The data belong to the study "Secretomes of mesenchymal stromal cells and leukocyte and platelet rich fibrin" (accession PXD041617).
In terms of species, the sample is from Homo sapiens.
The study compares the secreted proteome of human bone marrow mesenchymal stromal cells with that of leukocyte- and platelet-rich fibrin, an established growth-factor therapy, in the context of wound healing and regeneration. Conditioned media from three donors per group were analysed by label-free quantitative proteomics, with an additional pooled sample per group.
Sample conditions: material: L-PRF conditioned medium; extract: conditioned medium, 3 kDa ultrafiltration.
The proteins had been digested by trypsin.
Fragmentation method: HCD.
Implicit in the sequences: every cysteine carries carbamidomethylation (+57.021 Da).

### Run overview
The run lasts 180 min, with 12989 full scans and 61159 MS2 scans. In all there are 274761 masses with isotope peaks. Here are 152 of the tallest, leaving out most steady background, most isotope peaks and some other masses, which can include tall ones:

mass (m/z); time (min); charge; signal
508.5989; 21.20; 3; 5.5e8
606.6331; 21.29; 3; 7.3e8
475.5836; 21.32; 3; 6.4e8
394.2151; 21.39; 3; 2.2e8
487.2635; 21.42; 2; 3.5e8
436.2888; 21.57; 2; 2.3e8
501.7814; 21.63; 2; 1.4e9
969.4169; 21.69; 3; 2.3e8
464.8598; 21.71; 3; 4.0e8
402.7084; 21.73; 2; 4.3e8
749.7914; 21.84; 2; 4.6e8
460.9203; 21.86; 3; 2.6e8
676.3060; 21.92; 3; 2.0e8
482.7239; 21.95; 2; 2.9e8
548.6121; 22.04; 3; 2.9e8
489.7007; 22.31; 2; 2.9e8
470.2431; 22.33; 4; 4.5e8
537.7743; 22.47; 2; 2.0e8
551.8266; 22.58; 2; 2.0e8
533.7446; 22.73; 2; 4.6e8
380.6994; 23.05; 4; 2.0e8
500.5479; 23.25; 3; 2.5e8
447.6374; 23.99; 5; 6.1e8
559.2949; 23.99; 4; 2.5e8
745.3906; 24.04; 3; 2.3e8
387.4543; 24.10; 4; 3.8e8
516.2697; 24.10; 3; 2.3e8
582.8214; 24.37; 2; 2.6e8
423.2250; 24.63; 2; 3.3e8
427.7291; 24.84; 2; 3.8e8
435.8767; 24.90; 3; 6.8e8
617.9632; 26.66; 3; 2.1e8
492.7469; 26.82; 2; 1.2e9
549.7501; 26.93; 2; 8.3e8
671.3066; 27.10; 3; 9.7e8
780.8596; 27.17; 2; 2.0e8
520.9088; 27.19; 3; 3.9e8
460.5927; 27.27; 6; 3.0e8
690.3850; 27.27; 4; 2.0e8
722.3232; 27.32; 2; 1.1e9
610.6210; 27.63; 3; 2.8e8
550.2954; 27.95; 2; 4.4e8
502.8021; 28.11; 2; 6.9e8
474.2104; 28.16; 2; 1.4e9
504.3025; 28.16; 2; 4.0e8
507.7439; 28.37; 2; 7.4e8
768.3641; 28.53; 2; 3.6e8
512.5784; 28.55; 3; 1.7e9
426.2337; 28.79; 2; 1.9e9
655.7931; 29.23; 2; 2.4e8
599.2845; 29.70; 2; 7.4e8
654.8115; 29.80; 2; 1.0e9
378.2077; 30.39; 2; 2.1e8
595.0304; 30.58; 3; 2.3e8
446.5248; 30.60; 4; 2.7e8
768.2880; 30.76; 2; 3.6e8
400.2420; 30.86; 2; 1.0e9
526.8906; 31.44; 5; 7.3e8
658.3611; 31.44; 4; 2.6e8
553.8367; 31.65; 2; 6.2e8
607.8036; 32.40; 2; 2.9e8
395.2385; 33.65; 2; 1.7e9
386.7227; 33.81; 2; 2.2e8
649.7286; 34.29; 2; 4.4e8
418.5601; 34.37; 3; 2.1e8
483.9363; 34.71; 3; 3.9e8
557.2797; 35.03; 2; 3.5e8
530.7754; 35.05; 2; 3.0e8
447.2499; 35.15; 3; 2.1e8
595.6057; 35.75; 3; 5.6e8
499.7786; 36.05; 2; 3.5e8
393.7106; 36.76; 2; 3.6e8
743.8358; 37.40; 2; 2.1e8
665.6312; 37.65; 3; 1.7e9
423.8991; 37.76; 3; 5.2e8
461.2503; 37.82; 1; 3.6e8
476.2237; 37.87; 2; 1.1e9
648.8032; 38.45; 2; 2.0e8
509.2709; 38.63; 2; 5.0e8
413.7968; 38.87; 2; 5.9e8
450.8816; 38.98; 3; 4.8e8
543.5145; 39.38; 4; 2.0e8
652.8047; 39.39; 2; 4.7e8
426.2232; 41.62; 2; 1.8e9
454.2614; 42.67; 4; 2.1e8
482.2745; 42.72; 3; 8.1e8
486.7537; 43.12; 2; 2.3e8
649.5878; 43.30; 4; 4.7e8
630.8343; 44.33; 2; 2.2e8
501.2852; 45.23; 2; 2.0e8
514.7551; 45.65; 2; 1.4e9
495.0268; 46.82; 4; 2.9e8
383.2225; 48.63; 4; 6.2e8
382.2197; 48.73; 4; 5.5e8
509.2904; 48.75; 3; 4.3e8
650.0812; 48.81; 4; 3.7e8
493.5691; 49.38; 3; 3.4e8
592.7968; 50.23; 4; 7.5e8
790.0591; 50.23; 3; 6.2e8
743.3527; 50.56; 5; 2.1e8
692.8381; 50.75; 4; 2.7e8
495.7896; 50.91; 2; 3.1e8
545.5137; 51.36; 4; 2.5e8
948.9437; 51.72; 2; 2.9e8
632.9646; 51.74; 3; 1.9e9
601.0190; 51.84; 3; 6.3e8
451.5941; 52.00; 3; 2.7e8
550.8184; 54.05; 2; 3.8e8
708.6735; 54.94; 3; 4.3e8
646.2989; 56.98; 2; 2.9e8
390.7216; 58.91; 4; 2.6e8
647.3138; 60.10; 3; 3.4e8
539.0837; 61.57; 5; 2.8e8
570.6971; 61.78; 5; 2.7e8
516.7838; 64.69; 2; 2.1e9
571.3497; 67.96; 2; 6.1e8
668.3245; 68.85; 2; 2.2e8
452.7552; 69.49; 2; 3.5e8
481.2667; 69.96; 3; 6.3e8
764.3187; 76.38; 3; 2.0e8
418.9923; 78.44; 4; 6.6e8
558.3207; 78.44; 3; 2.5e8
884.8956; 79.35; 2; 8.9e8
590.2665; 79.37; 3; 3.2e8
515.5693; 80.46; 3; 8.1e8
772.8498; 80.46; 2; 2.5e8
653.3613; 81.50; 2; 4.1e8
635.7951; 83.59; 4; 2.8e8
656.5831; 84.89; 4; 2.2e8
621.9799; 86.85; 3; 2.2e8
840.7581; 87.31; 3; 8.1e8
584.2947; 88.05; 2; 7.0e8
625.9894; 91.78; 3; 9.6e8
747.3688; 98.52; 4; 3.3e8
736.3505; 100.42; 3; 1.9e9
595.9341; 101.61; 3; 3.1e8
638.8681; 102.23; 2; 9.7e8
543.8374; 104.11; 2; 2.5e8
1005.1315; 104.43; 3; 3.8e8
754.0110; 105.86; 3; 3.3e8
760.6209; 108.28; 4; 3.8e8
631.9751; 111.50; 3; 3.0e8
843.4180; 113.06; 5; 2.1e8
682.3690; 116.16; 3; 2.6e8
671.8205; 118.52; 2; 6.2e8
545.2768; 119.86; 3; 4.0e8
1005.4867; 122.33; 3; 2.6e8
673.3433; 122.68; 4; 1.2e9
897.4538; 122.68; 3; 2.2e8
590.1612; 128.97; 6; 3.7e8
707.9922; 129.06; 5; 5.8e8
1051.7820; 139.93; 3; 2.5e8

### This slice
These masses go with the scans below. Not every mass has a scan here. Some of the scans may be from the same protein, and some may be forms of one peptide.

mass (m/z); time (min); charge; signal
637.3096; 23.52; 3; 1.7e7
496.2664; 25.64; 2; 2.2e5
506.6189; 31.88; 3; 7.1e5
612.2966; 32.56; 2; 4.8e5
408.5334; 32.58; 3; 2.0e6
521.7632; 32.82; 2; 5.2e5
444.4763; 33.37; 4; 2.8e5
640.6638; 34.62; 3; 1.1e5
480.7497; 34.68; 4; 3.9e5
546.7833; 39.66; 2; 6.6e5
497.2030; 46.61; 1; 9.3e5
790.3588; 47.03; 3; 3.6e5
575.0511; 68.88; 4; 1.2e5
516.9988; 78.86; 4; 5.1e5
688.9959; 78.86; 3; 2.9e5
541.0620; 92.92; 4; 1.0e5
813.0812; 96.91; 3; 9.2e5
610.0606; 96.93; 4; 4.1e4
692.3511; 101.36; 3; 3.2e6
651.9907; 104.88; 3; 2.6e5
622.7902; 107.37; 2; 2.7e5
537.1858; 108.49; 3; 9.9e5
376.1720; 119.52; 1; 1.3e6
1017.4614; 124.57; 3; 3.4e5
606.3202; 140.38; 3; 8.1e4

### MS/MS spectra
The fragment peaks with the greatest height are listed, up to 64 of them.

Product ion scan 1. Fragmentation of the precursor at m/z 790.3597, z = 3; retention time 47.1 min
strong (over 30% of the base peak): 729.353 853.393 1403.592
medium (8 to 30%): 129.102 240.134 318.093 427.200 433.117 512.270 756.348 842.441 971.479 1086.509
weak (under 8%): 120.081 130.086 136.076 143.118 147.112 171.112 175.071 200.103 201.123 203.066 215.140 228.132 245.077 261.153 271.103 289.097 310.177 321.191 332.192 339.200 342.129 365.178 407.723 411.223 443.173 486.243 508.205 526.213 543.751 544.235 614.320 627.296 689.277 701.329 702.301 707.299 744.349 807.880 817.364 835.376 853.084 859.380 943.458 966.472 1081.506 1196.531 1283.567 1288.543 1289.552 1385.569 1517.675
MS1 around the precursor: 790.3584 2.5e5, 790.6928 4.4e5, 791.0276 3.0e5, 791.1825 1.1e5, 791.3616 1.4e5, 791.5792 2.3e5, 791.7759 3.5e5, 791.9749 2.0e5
Interpreted peaks: y1-H2O = 129.10 | y1-NH3 = 130.09 | imm. Y = 136.08 | y1 = 147.11 | int DS-CO = 175.07 | int DS = 203.07 | b2 = 228.13 | int ED = 245.08 | y2 = 310.18 | int DSD = 318.09 | int PED = 342.13 | b6++ = 365.18 | y3 = 411.22 | y7++ = 427.20 | int DSDD = 433.12 | b8++ = 486.24 | y4 = 512.27 | b9++ = 543.75 | b5 = 614.32 | y5 = 627.30 | b12++ = 702.30 | b6 = 729.35 | y6 = 756.35 | y7-H2O = 835.38 | b7 = 842.44 | y7 = 853.39 | y8 = 966.47 | b8 = 971.48 | y9 = 1081.51 | b9 = 1086.51 | y10 = 1196.53 | y11 = 1283.57 | b11 = 1288.54 | b11 isotope = 1289.55 | b12-H2O = 1385.57 | b12 = 1403.59
Matches: {"VQRETDIEDSDDIPEDTTYK": "very high, 99%"}
From: Coagulation factor V (F5, P12259)

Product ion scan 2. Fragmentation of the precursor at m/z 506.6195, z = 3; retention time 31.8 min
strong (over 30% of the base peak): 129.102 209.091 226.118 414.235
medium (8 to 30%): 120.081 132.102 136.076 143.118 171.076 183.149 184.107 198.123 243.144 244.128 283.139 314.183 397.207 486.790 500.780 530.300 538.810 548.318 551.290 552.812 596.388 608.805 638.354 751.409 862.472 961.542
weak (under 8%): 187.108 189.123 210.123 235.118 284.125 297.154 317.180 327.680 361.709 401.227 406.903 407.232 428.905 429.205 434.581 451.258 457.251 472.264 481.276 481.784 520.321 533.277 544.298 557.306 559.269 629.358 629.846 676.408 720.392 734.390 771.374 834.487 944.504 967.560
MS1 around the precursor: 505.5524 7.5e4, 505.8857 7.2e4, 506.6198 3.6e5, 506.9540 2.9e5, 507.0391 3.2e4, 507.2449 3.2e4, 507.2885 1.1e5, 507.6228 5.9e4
Interpreted peaks: y1 = 132.10 | y2 = 189.12 | b2-NH3 = 226.12 | int HP = 235.12 | b2 = 243.14 | int DK = 244.13 | int PQG = 283.14 | b3-NH3 = 297.15 | b3 = 314.18 | y3 = 317.18 | b6++ = 327.68 | y4-NH3 = 397.21 | y4 = 414.24 | b4 = 429.21 | y9-H2O++ = 472.26 | y9++ = 481.28 | b10-NH3++ = 544.30 | int PLSIH = 548.32 | y5 = 551.29 | b10++ = 552.81 | b5 = 557.31 | y12-H2O++ = 629.36 | y12-NH3++ = 629.85 | y12++ = 638.35 | y7-NH3 = 734.39 | y7 = 751.41 | y9-NH3 = 944.50 | y9 = 961.54 | b9 = 967.56
Matches: {"NKADKPLSIHPQGI": "very high, 99%"}
From: Coagulation factor V (F5, P12259)

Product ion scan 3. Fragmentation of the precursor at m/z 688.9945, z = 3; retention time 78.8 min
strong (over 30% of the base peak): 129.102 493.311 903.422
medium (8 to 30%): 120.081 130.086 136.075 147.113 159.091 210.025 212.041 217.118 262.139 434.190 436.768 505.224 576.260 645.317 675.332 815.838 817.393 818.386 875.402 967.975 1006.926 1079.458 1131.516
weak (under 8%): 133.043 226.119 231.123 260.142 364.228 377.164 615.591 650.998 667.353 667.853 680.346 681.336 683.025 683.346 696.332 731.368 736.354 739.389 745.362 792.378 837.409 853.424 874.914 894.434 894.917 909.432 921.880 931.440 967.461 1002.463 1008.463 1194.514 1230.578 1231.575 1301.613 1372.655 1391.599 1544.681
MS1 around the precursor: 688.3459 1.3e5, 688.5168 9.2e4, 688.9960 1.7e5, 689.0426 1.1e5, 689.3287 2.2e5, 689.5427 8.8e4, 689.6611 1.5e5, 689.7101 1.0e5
Interpreted peaks: y1-H2O = 129.10 | y1-NH3 = 130.09 | imm. Y = 136.08 | y1 = 147.11 | b2 = 260.14 | y2 = 262.14 | y3 = 377.16 | y4 = 434.19 | y5 = 505.22 | y6 = 576.26 | y12-H2O++ = 645.32 | y7 = 675.33 | b12-H2O++ = 736.35 | b12++ = 745.36 | y14++ = 817.39 | y15++ = 874.91 | y9 = 875.40 | y16-NH3++ = 894.92 | y16++ = 903.42 | y17++ = 967.46 | b11-H2O = 1372.66
Matches: {"MKGDYYRYLAEVAAGDDK": "very high, 99%"}
From: 14-3-3 protein zeta/delta (YWHAZ, P63104)

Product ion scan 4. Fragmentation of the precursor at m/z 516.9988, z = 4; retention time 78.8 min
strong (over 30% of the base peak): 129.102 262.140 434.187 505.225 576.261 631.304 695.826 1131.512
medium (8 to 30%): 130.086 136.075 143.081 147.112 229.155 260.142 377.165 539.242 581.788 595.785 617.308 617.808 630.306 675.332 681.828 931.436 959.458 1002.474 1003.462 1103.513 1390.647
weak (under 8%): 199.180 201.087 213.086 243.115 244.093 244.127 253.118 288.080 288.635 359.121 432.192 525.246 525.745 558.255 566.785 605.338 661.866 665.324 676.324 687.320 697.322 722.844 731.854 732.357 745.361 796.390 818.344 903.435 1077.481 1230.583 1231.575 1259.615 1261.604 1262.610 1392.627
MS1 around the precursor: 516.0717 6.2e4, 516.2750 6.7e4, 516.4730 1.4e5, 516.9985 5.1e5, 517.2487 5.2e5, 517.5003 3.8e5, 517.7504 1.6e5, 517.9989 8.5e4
The same neutral mass as scan 3, in a different charge state and at about the same time. Recurring here: that scan's b12++, y1, y2, y3, y4, y5, y6 and y7.
Interpreted peaks: y1-H2O = 129.10 | y1-NH3 = 130.09 | imm. Y = 136.08 | int AA = 143.08 | y1 = 147.11 | int AE = 201.09 | b2-NH3 = 243.12 | int AGD = 244.09 | y2-H2O = 244.13 | y5++ = 253.12 | b2 = 260.14 | y2 = 262.14 | int GDD = 288.08 | y6++ = 288.64 | int AGDD = 359.12 | y3 = 377.17 | b4 = 432.19 | y4 = 434.19 | y5 = 505.23 | b8++ = 539.24 | y6-H2O = 558.26 | y6 = 576.26 | b9++ = 595.79 | b10++ = 631.30 | y7 = 675.33 | b11-NH3++ = 687.32 | b11++ = 695.83 | b12++ = 745.36 | b8 = 1077.48 | b10 = 1261.60 | b10 isotope = 1262.61 | b11 = 1390.65
Matches: {"MKGDYYRYLAEVAAGDDK": "very high, 99%"}
From: 14-3-3 protein zeta/delta (YWHAZ, P63104)

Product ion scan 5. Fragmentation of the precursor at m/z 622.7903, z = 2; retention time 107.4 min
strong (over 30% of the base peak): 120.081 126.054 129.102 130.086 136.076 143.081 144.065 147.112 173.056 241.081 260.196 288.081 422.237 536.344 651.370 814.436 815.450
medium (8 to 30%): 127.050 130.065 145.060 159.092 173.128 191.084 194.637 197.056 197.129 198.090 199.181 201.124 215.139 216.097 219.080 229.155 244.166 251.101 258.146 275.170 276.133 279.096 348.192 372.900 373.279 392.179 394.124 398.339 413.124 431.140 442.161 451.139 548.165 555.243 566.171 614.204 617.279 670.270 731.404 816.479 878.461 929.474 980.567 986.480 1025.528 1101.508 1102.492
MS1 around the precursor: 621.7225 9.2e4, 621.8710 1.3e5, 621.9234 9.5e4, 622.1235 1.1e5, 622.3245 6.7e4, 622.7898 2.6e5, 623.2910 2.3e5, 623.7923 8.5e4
Interpreted peaks: y1-H2O = 129.10 | y1-NH3 = 130.09 | imm. Y = 136.08 | b1 = 144.07 | y1 = 147.11 | b2-H2O = 241.08 | y2 = 260.20 | int DGD = 288.08 | y3 = 373.28 | int DYL = 392.18 | int DYD = 394.12 | b4 = 431.14 | int YDY = 442.16 | y4 = 536.34 | int YDYL = 555.24 | y5 = 651.37 | y6 = 814.44 | y8 = 986.48 | y9 = 1101.51
Matches: {"[Acetyl]-TDGDYDYLIK": "very high, 99%"}
From: Ras-related protein Rab-27B (RAB27B, O00194)

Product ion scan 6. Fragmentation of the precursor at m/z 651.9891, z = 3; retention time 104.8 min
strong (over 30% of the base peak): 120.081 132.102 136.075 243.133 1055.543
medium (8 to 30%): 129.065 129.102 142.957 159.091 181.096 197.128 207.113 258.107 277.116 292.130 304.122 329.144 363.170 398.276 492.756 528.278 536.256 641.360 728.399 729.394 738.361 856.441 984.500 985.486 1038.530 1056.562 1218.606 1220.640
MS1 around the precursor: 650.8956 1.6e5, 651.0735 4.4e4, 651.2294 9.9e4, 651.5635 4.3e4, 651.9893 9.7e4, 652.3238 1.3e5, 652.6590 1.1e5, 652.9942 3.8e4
Interpreted peaks: imm. F = 120.08 | y1 = 132.10 | imm. Y = 136.08 | y2-H2O = 243.13 | int QE = 258.11 | int FE = 277.12 | int YQ = 292.13 | int QEA = 329.14 | b4 = 398.28 | b9++ = 492.76 | b10++ = 528.28 | b6 = 641.36 | b7 = 728.40 | b13++ = 738.36 | b8 = 856.44 | b9 = 984.50 | b10-NH3 = 1038.53 | b10 = 1055.54 | b11 = 1218.61
Matches: {"KGIVDQSQQAYQEAFEI": "very high, 99%"}
From: 14-3-3 protein zeta/delta (YWHAZ, P63104)

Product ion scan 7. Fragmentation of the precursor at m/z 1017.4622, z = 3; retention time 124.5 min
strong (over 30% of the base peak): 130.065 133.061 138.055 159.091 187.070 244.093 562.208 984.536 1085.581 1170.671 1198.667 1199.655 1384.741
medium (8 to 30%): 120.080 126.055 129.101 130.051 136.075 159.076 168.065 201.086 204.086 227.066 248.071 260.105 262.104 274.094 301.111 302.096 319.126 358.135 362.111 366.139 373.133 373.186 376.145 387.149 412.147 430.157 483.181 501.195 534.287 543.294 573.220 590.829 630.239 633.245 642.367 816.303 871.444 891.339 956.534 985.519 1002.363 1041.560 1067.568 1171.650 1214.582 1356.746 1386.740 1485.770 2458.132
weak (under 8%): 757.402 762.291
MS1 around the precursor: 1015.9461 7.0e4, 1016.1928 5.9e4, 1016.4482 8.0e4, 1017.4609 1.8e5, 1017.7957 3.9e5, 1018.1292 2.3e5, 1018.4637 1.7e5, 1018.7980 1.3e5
Interpreted peaks: y1 = 133.06 | int GE-CO = 159.08 | imm. W = 159.09 | int GE = 187.07 | int EA = 201.09 | y2-H2O = 244.09 | b2 = 260.11 | y2 = 262.10 | y3-H2O = 301.11 | y3-NH3 = 302.10 | y3 = 319.13 | y4-H2O = 358.14 | int GDEA = 373.13 | b3 = 373.19 | y4 = 376.15 | int EAGE = 387.15 | int QGDE = 430.16 | b9-H2O++ = 534.29 | b9++ = 543.29 | y6 = 562.21 | b10-H2O++ = 590.83 | y7 = 633.25 | b5 = 642.37 | b6 = 757.40 | y8 = 762.29 | y9-NH3 = 816.30 | b7 = 871.44 | a8 = 956.53 | b8 = 984.54 | b9-H2O = 1067.57 | b9 = 1085.58 | a10 = 1170.67 | b10 = 1198.67 | a11 = 1356.75 | b11 = 1384.74 | b12 = 1485.77
Matches: {"MQLLRDNLTLWTSDTQGDEAEAGEGGEN": "very high, 99%"}
From: 14-3-3 protein zeta/delta (YWHAZ, P63104)

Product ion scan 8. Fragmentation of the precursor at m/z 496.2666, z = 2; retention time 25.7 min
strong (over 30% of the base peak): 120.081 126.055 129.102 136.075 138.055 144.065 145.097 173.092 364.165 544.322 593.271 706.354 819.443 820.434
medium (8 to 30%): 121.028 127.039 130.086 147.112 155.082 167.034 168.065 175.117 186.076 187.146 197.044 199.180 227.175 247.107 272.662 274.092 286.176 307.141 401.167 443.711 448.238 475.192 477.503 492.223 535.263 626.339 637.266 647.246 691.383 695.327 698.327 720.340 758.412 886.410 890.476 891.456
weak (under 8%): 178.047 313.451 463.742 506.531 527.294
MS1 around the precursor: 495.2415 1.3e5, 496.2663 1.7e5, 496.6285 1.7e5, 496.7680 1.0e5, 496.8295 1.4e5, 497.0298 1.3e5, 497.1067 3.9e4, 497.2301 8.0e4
Interpreted peaks: y1-H2O = 129.10 | y1-NH3 = 130.09 | a2 = 145.10 | y1 = 147.11 | b2-H2O = 155.08 | b2 = 173.09 | int II-CO = 199.18 | int II = 227.18 | b3 = 286.18 | y2 = 307.14 | y3 = 364.17 | y4-NH3 = 475.19 | y4 = 492.22 | y5 = 593.27 | y6 = 706.35 | y7 = 819.44 | y8 = 890.48
Matches: {"TAIITQGCK": "very high, 99%"}
From: Coagulation factor V (F5, P12259)

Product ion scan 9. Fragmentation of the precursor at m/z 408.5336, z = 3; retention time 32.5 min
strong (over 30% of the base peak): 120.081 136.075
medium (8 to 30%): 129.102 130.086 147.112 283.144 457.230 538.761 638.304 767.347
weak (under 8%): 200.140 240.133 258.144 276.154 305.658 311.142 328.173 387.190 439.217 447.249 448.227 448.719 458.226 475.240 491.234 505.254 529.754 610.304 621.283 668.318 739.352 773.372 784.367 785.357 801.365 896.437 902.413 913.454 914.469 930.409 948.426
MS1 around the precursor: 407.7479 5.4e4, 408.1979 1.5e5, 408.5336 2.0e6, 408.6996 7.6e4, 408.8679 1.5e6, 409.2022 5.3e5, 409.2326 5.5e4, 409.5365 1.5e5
Interpreted peaks: imm. F = 120.08 | y1-H2O = 129.10 | y1-NH3 = 130.09 | imm. Y = 136.08 | y1 = 147.11 | y2-H2O = 258.14 | y2 = 276.15 | a2 = 283.14 | b2 = 311.14 | int GNR = 328.17 | y3 = 439.22 | y7-H2O++ = 448.23 | y7-NH3++ = 448.72 | y7++ = 457.23 | int GNRF = 475.24 | int YGNR = 491.23 | y8-H2O++ = 529.75 | y8++ = 538.76 | a5 = 610.30 | b5-NH3 = 621.28 | b5 = 638.30 | y7-NH3 = 896.44 | y7 = 913.45 | b7 = 948.43
Matches: {"FYGNRFYEK": "very high, 99%"}
From: Complement factor I (CFI, P05156)

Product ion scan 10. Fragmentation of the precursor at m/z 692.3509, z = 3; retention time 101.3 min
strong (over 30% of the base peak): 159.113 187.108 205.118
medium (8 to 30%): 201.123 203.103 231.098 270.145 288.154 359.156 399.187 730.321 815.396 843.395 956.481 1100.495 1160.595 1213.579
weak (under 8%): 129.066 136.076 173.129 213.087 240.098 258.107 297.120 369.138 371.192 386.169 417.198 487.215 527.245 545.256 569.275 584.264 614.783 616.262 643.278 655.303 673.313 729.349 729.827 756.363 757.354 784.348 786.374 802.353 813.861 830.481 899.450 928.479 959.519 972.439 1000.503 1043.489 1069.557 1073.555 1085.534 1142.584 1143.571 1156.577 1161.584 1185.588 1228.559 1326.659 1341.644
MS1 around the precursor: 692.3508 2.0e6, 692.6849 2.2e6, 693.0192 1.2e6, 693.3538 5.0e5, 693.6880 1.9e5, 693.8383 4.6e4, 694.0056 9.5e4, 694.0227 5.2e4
Interpreted peaks: int GA = 129.07 | a2 = 159.11 | int VT-CO = 173.13 | b2 = 187.11 | int VT = 201.12 | int TE-CO = 203.10 | y2 = 205.12 | int TE-H2O = 213.09 | int TE = 231.10 | int EQ-H2O = 240.10 | int EQ = 258.11 | b3-H2O = 270.15 | b3 = 288.15 | int TEQ = 359.16 | int GAEL = 371.19 | int EQGA = 386.17 | b4-H2O = 399.19 | b4 = 417.20 | b5-H2O = 527.25 | b5 = 545.26 | b6-H2O = 584.26 | b7-H2O = 655.30 | b7 = 673.31 | b8-H2O = 784.35 | b8 = 802.35 | b15-H2O++ = 813.86 | y7 = 830.48 | y8 = 959.52 | y9 = 1073.56 | y10-H2O = 1142.58 | y10-NH3 = 1143.57 | y10 = 1160.60
Matches: {"SVTEQGAELSNEERNLLSV": "high, 90%"}
From: 14-3-3 protein zeta/delta (YWHAZ, P63104)

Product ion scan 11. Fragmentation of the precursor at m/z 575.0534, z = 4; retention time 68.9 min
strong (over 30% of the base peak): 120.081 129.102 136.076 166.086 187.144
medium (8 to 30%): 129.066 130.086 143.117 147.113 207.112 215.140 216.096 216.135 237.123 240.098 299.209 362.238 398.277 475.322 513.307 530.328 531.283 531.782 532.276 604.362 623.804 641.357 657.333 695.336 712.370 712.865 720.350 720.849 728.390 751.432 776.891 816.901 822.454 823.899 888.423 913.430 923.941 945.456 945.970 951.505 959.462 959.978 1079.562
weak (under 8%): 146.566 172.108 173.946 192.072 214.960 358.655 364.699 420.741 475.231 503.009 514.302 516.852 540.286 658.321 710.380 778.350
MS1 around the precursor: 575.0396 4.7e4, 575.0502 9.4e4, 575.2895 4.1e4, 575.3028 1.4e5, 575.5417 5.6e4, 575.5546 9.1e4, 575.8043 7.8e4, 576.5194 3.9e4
Against scan 6, this peptide measures about 343.24 Da heavier. Recurring here: that scan's b4, b6 and b7.
Interpreted peaks: imm. F = 120.08 | y1-H2O = 129.10 | y1-NH3 = 130.09 | imm. Y = 136.08 | y1 = 147.11 | int QS = 216.10 | int SK = 216.14 | b3 = 299.21 | y3 = 362.24 | b7++ = 364.70 | b4 = 398.28 | y4 = 475.32 | b5 = 513.31 | y9-H2O++ = 531.28 | y9-NH3++ = 531.78 | y9++ = 540.29 | y5 = 604.36 | b6 = 641.36 | y11++ = 657.33 | b7-H2O = 710.38 | y12-H2O++ = 712.37 | y12-NH3++ = 712.87 | b7 = 728.39 | y6 = 751.43 | y13-NH3++ = 776.89 | y8 = 951.51 | b17-H2O++ = 959.46 | b17-NH3++ = 959.98 | y9 = 1079.56
Matches: {"KGIVDQSQQAYQEAFEISKK": "very high, 99%"}
From: 14-3-3 protein zeta/delta (YWHAZ, P63104)

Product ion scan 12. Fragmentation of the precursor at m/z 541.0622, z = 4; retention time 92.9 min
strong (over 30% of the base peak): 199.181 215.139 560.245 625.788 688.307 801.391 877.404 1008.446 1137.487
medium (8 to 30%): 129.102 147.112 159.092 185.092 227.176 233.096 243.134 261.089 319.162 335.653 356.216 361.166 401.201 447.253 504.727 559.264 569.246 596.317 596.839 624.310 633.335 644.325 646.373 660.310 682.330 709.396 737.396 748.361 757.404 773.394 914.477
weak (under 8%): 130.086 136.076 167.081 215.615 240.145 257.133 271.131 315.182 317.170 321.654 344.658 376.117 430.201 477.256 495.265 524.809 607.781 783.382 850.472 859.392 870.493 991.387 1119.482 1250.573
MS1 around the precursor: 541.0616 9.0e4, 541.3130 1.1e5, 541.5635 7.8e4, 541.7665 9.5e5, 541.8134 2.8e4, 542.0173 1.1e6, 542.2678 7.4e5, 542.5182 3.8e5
Interpreted peaks: y1-H2O = 129.10 | y1-NH3 = 130.09 | imm. Y = 136.08 | y1 = 147.11 | y9++ = 524.81 | y11++ = 596.84 | b6 = 644.33 | y12++ = 646.37 | b7 = 757.40 | b8 = 870.49
Matches: {"KGEISELLVGSPSIRALYTK": "high, 90%"}
From: BSD domain-containing protein 1 (BSDC1, Q9NW68)

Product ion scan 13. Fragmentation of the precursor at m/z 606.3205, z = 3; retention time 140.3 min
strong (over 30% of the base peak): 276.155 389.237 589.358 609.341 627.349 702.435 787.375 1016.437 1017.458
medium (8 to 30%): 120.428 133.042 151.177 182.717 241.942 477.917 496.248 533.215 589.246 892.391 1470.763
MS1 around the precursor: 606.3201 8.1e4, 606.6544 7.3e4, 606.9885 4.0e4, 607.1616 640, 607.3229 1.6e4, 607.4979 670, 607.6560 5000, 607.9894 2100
Interpreted peaks: imm. C(cam) = 133.04 | y2 = 276.16 | y3 = 389.24 | b4-H2O = 496.25 | y5 = 589.36 | b5-H2O = 609.34 | b5 = 627.35 | y6 = 702.44 | b6 = 787.38 | b8 = 1016.44
Matches: {"ELRDICNDVLSLLEK": "very high, 99%"}
From: 14-3-3 protein zeta/delta (YWHAZ, P63104)

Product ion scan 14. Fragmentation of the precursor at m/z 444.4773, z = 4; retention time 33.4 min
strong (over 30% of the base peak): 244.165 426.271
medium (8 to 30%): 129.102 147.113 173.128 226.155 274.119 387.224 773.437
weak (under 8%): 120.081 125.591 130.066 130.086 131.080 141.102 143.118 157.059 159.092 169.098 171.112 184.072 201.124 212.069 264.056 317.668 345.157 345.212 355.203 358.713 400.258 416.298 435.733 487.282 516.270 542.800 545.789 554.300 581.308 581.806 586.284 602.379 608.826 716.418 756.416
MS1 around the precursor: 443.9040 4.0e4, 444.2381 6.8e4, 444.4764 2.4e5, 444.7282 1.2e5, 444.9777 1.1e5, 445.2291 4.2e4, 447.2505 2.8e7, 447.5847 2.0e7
Interpreted peaks: y1-H2O = 129.10 | y1-NH3 = 130.09 | y1 = 147.11 | imm. W = 159.09 | b2-NH3 = 212.07 | y5++ = 358.71 | y6++ = 387.22 | y3 = 416.30 | y8++ = 487.28 | y13+++ = 516.27 | y9-NH3++ = 542.80 | y4 = 602.38 | y10++ = 608.83 | y5 = 716.42 | y6-NH3 = 756.42 | y6 = 773.44
Matches: {"NNSDKDQSLGNWRIK": "very high, 99%"}
From: Lamin-B2 (LMNB2, Q03252)

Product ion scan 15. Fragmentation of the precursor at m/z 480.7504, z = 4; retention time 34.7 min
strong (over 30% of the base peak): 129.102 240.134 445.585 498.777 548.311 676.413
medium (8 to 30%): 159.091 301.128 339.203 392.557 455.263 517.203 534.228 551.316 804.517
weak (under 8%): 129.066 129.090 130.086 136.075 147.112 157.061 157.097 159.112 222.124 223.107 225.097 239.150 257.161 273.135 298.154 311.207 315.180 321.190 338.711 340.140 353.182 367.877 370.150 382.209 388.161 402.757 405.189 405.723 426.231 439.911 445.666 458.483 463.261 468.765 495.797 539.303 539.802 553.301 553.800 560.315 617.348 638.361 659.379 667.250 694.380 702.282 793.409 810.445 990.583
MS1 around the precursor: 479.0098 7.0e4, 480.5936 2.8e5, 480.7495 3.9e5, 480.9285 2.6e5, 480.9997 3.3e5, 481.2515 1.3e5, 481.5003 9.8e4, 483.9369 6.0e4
Interpreted peaks: y1-H2O = 129.10 | y1-NH3 = 130.09 | imm. Y = 136.08 | y1 = 147.11 | imm. W = 159.09 | a2 = 273.14 | b2 = 301.13 | y5++ = 338.71 | b3-H2O = 370.15 | b3 = 388.16 | y6++ = 402.76 | y7++ = 495.80 | b4 = 517.20 | y8-H2O++ = 551.32 | y8++ = 560.32 | y10++ = 638.36 | y5-NH3 = 659.38 | y5 = 676.41 | b6 = 702.28 | y7 = 990.58
Matches: {"HYSEQGVEWKPYRLK": "very high, 99%"}
From: Coagulation factor V (F5, P12259)

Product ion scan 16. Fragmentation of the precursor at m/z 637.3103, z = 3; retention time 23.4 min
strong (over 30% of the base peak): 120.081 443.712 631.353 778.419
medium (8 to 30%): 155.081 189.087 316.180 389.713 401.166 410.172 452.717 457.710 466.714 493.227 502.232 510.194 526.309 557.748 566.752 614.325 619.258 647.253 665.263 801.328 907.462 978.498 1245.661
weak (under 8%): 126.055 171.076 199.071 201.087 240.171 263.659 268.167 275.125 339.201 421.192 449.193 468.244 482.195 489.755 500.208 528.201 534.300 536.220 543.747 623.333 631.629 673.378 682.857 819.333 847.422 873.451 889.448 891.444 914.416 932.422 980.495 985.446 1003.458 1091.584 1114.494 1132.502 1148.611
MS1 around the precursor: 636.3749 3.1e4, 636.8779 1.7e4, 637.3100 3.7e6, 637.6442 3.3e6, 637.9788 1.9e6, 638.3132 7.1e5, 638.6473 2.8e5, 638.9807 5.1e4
Interpreted peaks: int PVA = 268.17 | y6++ = 389.71 | y8++ = 489.76 | y6 = 778.42 | y7-H2O = 889.45 | y7 = 907.46 | y8 = 978.50 | y9 = 1091.58
Matches: {"SN[Deamidated]DPVAYALAEM[Oxidation]LKENK": "low, 40%"}
From: Tropomodulin-1 (TMOD1, P28289), if the peptide is right

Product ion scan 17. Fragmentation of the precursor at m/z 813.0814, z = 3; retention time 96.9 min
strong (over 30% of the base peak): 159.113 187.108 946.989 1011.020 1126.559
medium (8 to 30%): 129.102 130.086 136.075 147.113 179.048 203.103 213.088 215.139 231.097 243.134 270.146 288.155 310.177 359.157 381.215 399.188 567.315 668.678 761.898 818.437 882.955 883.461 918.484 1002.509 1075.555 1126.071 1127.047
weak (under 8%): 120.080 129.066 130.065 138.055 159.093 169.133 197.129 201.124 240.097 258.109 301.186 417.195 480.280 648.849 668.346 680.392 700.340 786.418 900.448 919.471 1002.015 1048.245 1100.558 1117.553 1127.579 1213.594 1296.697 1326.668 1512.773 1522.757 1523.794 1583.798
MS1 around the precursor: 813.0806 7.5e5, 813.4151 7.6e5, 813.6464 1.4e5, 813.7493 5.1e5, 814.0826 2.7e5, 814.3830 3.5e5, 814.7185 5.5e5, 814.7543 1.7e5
Against scan 10, the neutral mass is about 362.19 Da heavier. Shared peaks include that scan's b2, b3 and b4. Moved by the same mass: that scan's y2 to 567.32 (y5 here), y10 to 1522.76 (y13 here).
Interpreted peaks: int GA = 129.07 | y1-H2O = 129.10 | y1-NH3 = 130.09 | imm. Y = 136.08 | y1 = 147.11 | a2 = 159.11 | b2 = 187.11 | int VT = 201.12 | int TE-CO = 203.10 | int TE-H2O = 213.09 | int EL-CO = 215.14 | int TE = 231.10 | int EQ-H2O = 240.10 | int EL = 243.13 | int EQ = 258.11 | b3-H2O = 270.15 | b3 = 288.16 | y2 = 310.18 | int TEQ = 359.16 | y3 = 381.22 | b4-H2O = 399.19 | b4 = 417.20 | y4 = 480.28 | y5 = 567.32 | y6 = 680.39 | y13++ = 761.90 | y14++ = 818.44 | y15++ = 882.96 | y15++ isotope = 883.46 | y16++ = 918.48 | y17++ = 946.99 | y18-H2O++ = 1002.02 | y18-NH3++ = 1002.51 | y18++ = 1011.02 | y19++ = 1075.56 | y20-NH3++ = 1117.55 | y20++ = 1126.07 | y13 = 1522.76
Matches: {"SVTEQGAELSNEERNLLSVAYK": "very high, 99%"}
From: 14-3-3 protein zeta/delta (YWHAZ, P63104)

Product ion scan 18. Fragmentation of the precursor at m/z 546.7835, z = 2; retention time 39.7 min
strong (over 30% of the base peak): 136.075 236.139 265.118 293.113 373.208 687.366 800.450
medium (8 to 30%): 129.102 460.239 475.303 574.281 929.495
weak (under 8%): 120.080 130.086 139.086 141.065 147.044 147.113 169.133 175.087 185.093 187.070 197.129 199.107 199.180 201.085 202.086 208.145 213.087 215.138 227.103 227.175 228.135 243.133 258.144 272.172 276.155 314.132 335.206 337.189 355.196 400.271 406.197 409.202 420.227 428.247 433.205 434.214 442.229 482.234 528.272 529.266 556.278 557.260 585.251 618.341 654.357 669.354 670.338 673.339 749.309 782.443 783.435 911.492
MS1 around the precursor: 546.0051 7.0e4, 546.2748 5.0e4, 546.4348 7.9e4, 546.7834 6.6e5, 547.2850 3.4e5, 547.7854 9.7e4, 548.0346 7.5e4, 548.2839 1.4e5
Interpreted peaks: y1-H2O = 129.10 | y1-NH3 = 130.09 | imm. Y = 136.08 | y1 = 147.11 | int SP = 185.09 | int PE-CO = 199.11 | int IL-CO = 199.18 | int EI-CO = 215.14 | int PE = 227.10 | int IL = 227.18 | int LN = 228.14 | int EI = 243.13 | y2-H2O = 258.14 | a2 = 265.12 | y2 = 276.16 | b2 = 293.11 | int SPE = 314.13 | y3-H2O = 355.20 | y3 = 373.21 | b3 = 406.20 | int ILNS = 428.25 | y4-H2O = 442.23 | y4 = 460.24 | y5-H2O = 556.28 | y5-NH3 = 557.26 | y5 = 574.28 | y6-H2O = 669.35 | y6-NH3 = 670.34 | y6 = 687.37 | y7-H2O = 782.44 | y7 = 800.45 | y8 = 929.50
Matches: {"YEILNSPEK": "very high, 99%"}
From: 14-3-3 protein zeta/delta (YWHAZ, P63104) (or a close relative)

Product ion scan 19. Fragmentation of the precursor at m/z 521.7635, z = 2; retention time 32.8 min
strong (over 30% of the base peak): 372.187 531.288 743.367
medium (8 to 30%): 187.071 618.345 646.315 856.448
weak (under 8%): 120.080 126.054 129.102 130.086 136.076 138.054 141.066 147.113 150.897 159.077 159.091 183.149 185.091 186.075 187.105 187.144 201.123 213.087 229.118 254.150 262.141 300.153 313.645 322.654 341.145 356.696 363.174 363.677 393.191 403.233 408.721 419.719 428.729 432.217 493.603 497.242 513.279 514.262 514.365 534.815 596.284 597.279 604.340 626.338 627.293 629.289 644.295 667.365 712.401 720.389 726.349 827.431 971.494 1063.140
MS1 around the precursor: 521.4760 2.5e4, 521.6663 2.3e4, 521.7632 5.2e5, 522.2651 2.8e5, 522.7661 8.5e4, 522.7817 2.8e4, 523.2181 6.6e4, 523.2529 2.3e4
Interpreted peaks: a2 = 159.08 | int PD-CO = 185.09 | b2 = 187.07 | int PD = 213.09 | y2-H2O = 229.12 | b3 = 300.15 | int PDQ = 341.15 | y6-NH3++ = 363.68 | y6++ = 372.19 | y3 = 403.23 | y7-H2O++ = 419.72 | y7++ = 428.73 | int PDQR = 497.24 | y4-H2O = 513.28 | y4-NH3 = 514.26 | y4 = 531.29 | y5-NH3 = 629.29 | y5 = 646.32 | y6 = 743.37 | y7 = 856.45
Matches: {"ADLPDQREV": "very high, 99%"}
From: Ras-related protein Rab-27B (RAB27B, O00194)

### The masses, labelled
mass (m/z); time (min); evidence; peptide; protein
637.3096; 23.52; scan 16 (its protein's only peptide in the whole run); SN[Deamidated]DPVAYALAEM[Oxidation]LKENK (only a guess); TMOD1, if the peptide is right (rests on one peptide)
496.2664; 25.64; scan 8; TAIITQGCK; F5
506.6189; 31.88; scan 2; NKADKPLSIHPQGI; F5
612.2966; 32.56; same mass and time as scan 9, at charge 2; FYGNRFYEK; CFI
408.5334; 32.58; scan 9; FYGNRFYEK; CFI
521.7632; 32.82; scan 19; ADLPDQREV; RAB27B
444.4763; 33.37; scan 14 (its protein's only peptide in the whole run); NNSDKDQSLGNWRIK; LMNB2 (rests on one peptide)
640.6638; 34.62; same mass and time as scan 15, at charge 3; HYSEQGVEWKPYRLK; F5
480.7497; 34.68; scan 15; HYSEQGVEWKPYRLK; F5
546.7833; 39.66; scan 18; YEILNSPEK; YWHAZ (or a close relative)
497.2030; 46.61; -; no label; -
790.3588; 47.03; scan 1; VQRETDIEDSDDIPEDTTYK; F5
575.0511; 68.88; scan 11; KGIVDQSQQAYQEAFEISKK; YWHAZ
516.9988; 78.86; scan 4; MKGDYYRYLAEVAAGDDK; YWHAZ
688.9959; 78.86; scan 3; MKGDYYRYLAEVAAGDDK; YWHAZ
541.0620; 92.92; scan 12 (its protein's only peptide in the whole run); KGEISELLVGSPSIRALYTK; BSDC1 (rests on one peptide)
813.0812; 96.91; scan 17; SVTEQGAELSNEERNLLSVAYK; YWHAZ
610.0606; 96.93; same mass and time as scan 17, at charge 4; SVTEQGAELSNEERNLLSVAYK; YWHAZ
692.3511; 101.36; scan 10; SVTEQGAELSNEERNLLSV; YWHAZ
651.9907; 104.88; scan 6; KGIVDQSQQAYQEAFEI; YWHAZ
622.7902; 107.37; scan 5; [Acetyl]-TDGDYDYLIK; RAB27B
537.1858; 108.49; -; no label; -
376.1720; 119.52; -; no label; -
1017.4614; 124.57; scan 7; MQLLRDNLTLWTSDTQGDEAEAGEGGEN; YWHAZ
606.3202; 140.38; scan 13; ELRDICNDVLSLLEK; YWHAZ

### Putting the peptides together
- Scans 1, 2, 8 and 15: 4 peptides of Coagulation factor V (F5, P12259). These scans cover residues 104-117, 1597-1616, 2134-2142 and 2156-2170 of its 2224 residues.
- Scans 3, 4, 6, 7, 10, 11, 13, 17 and 18: 8 peptides of 14-3-3 protein zeta/delta (YWHAZ, P63104). These scans cover residues 28-49, 89-103, 121-158, 179-187 and 218-245 of its 245 residues. 1 of the peptides could also come from a close relative.
- Scans 5 and 19: 2 peptides of Ras-related protein Rab-27B (RAB27B, O00194). These scans cover residues 2-11 and 135-143 of its 218 residues.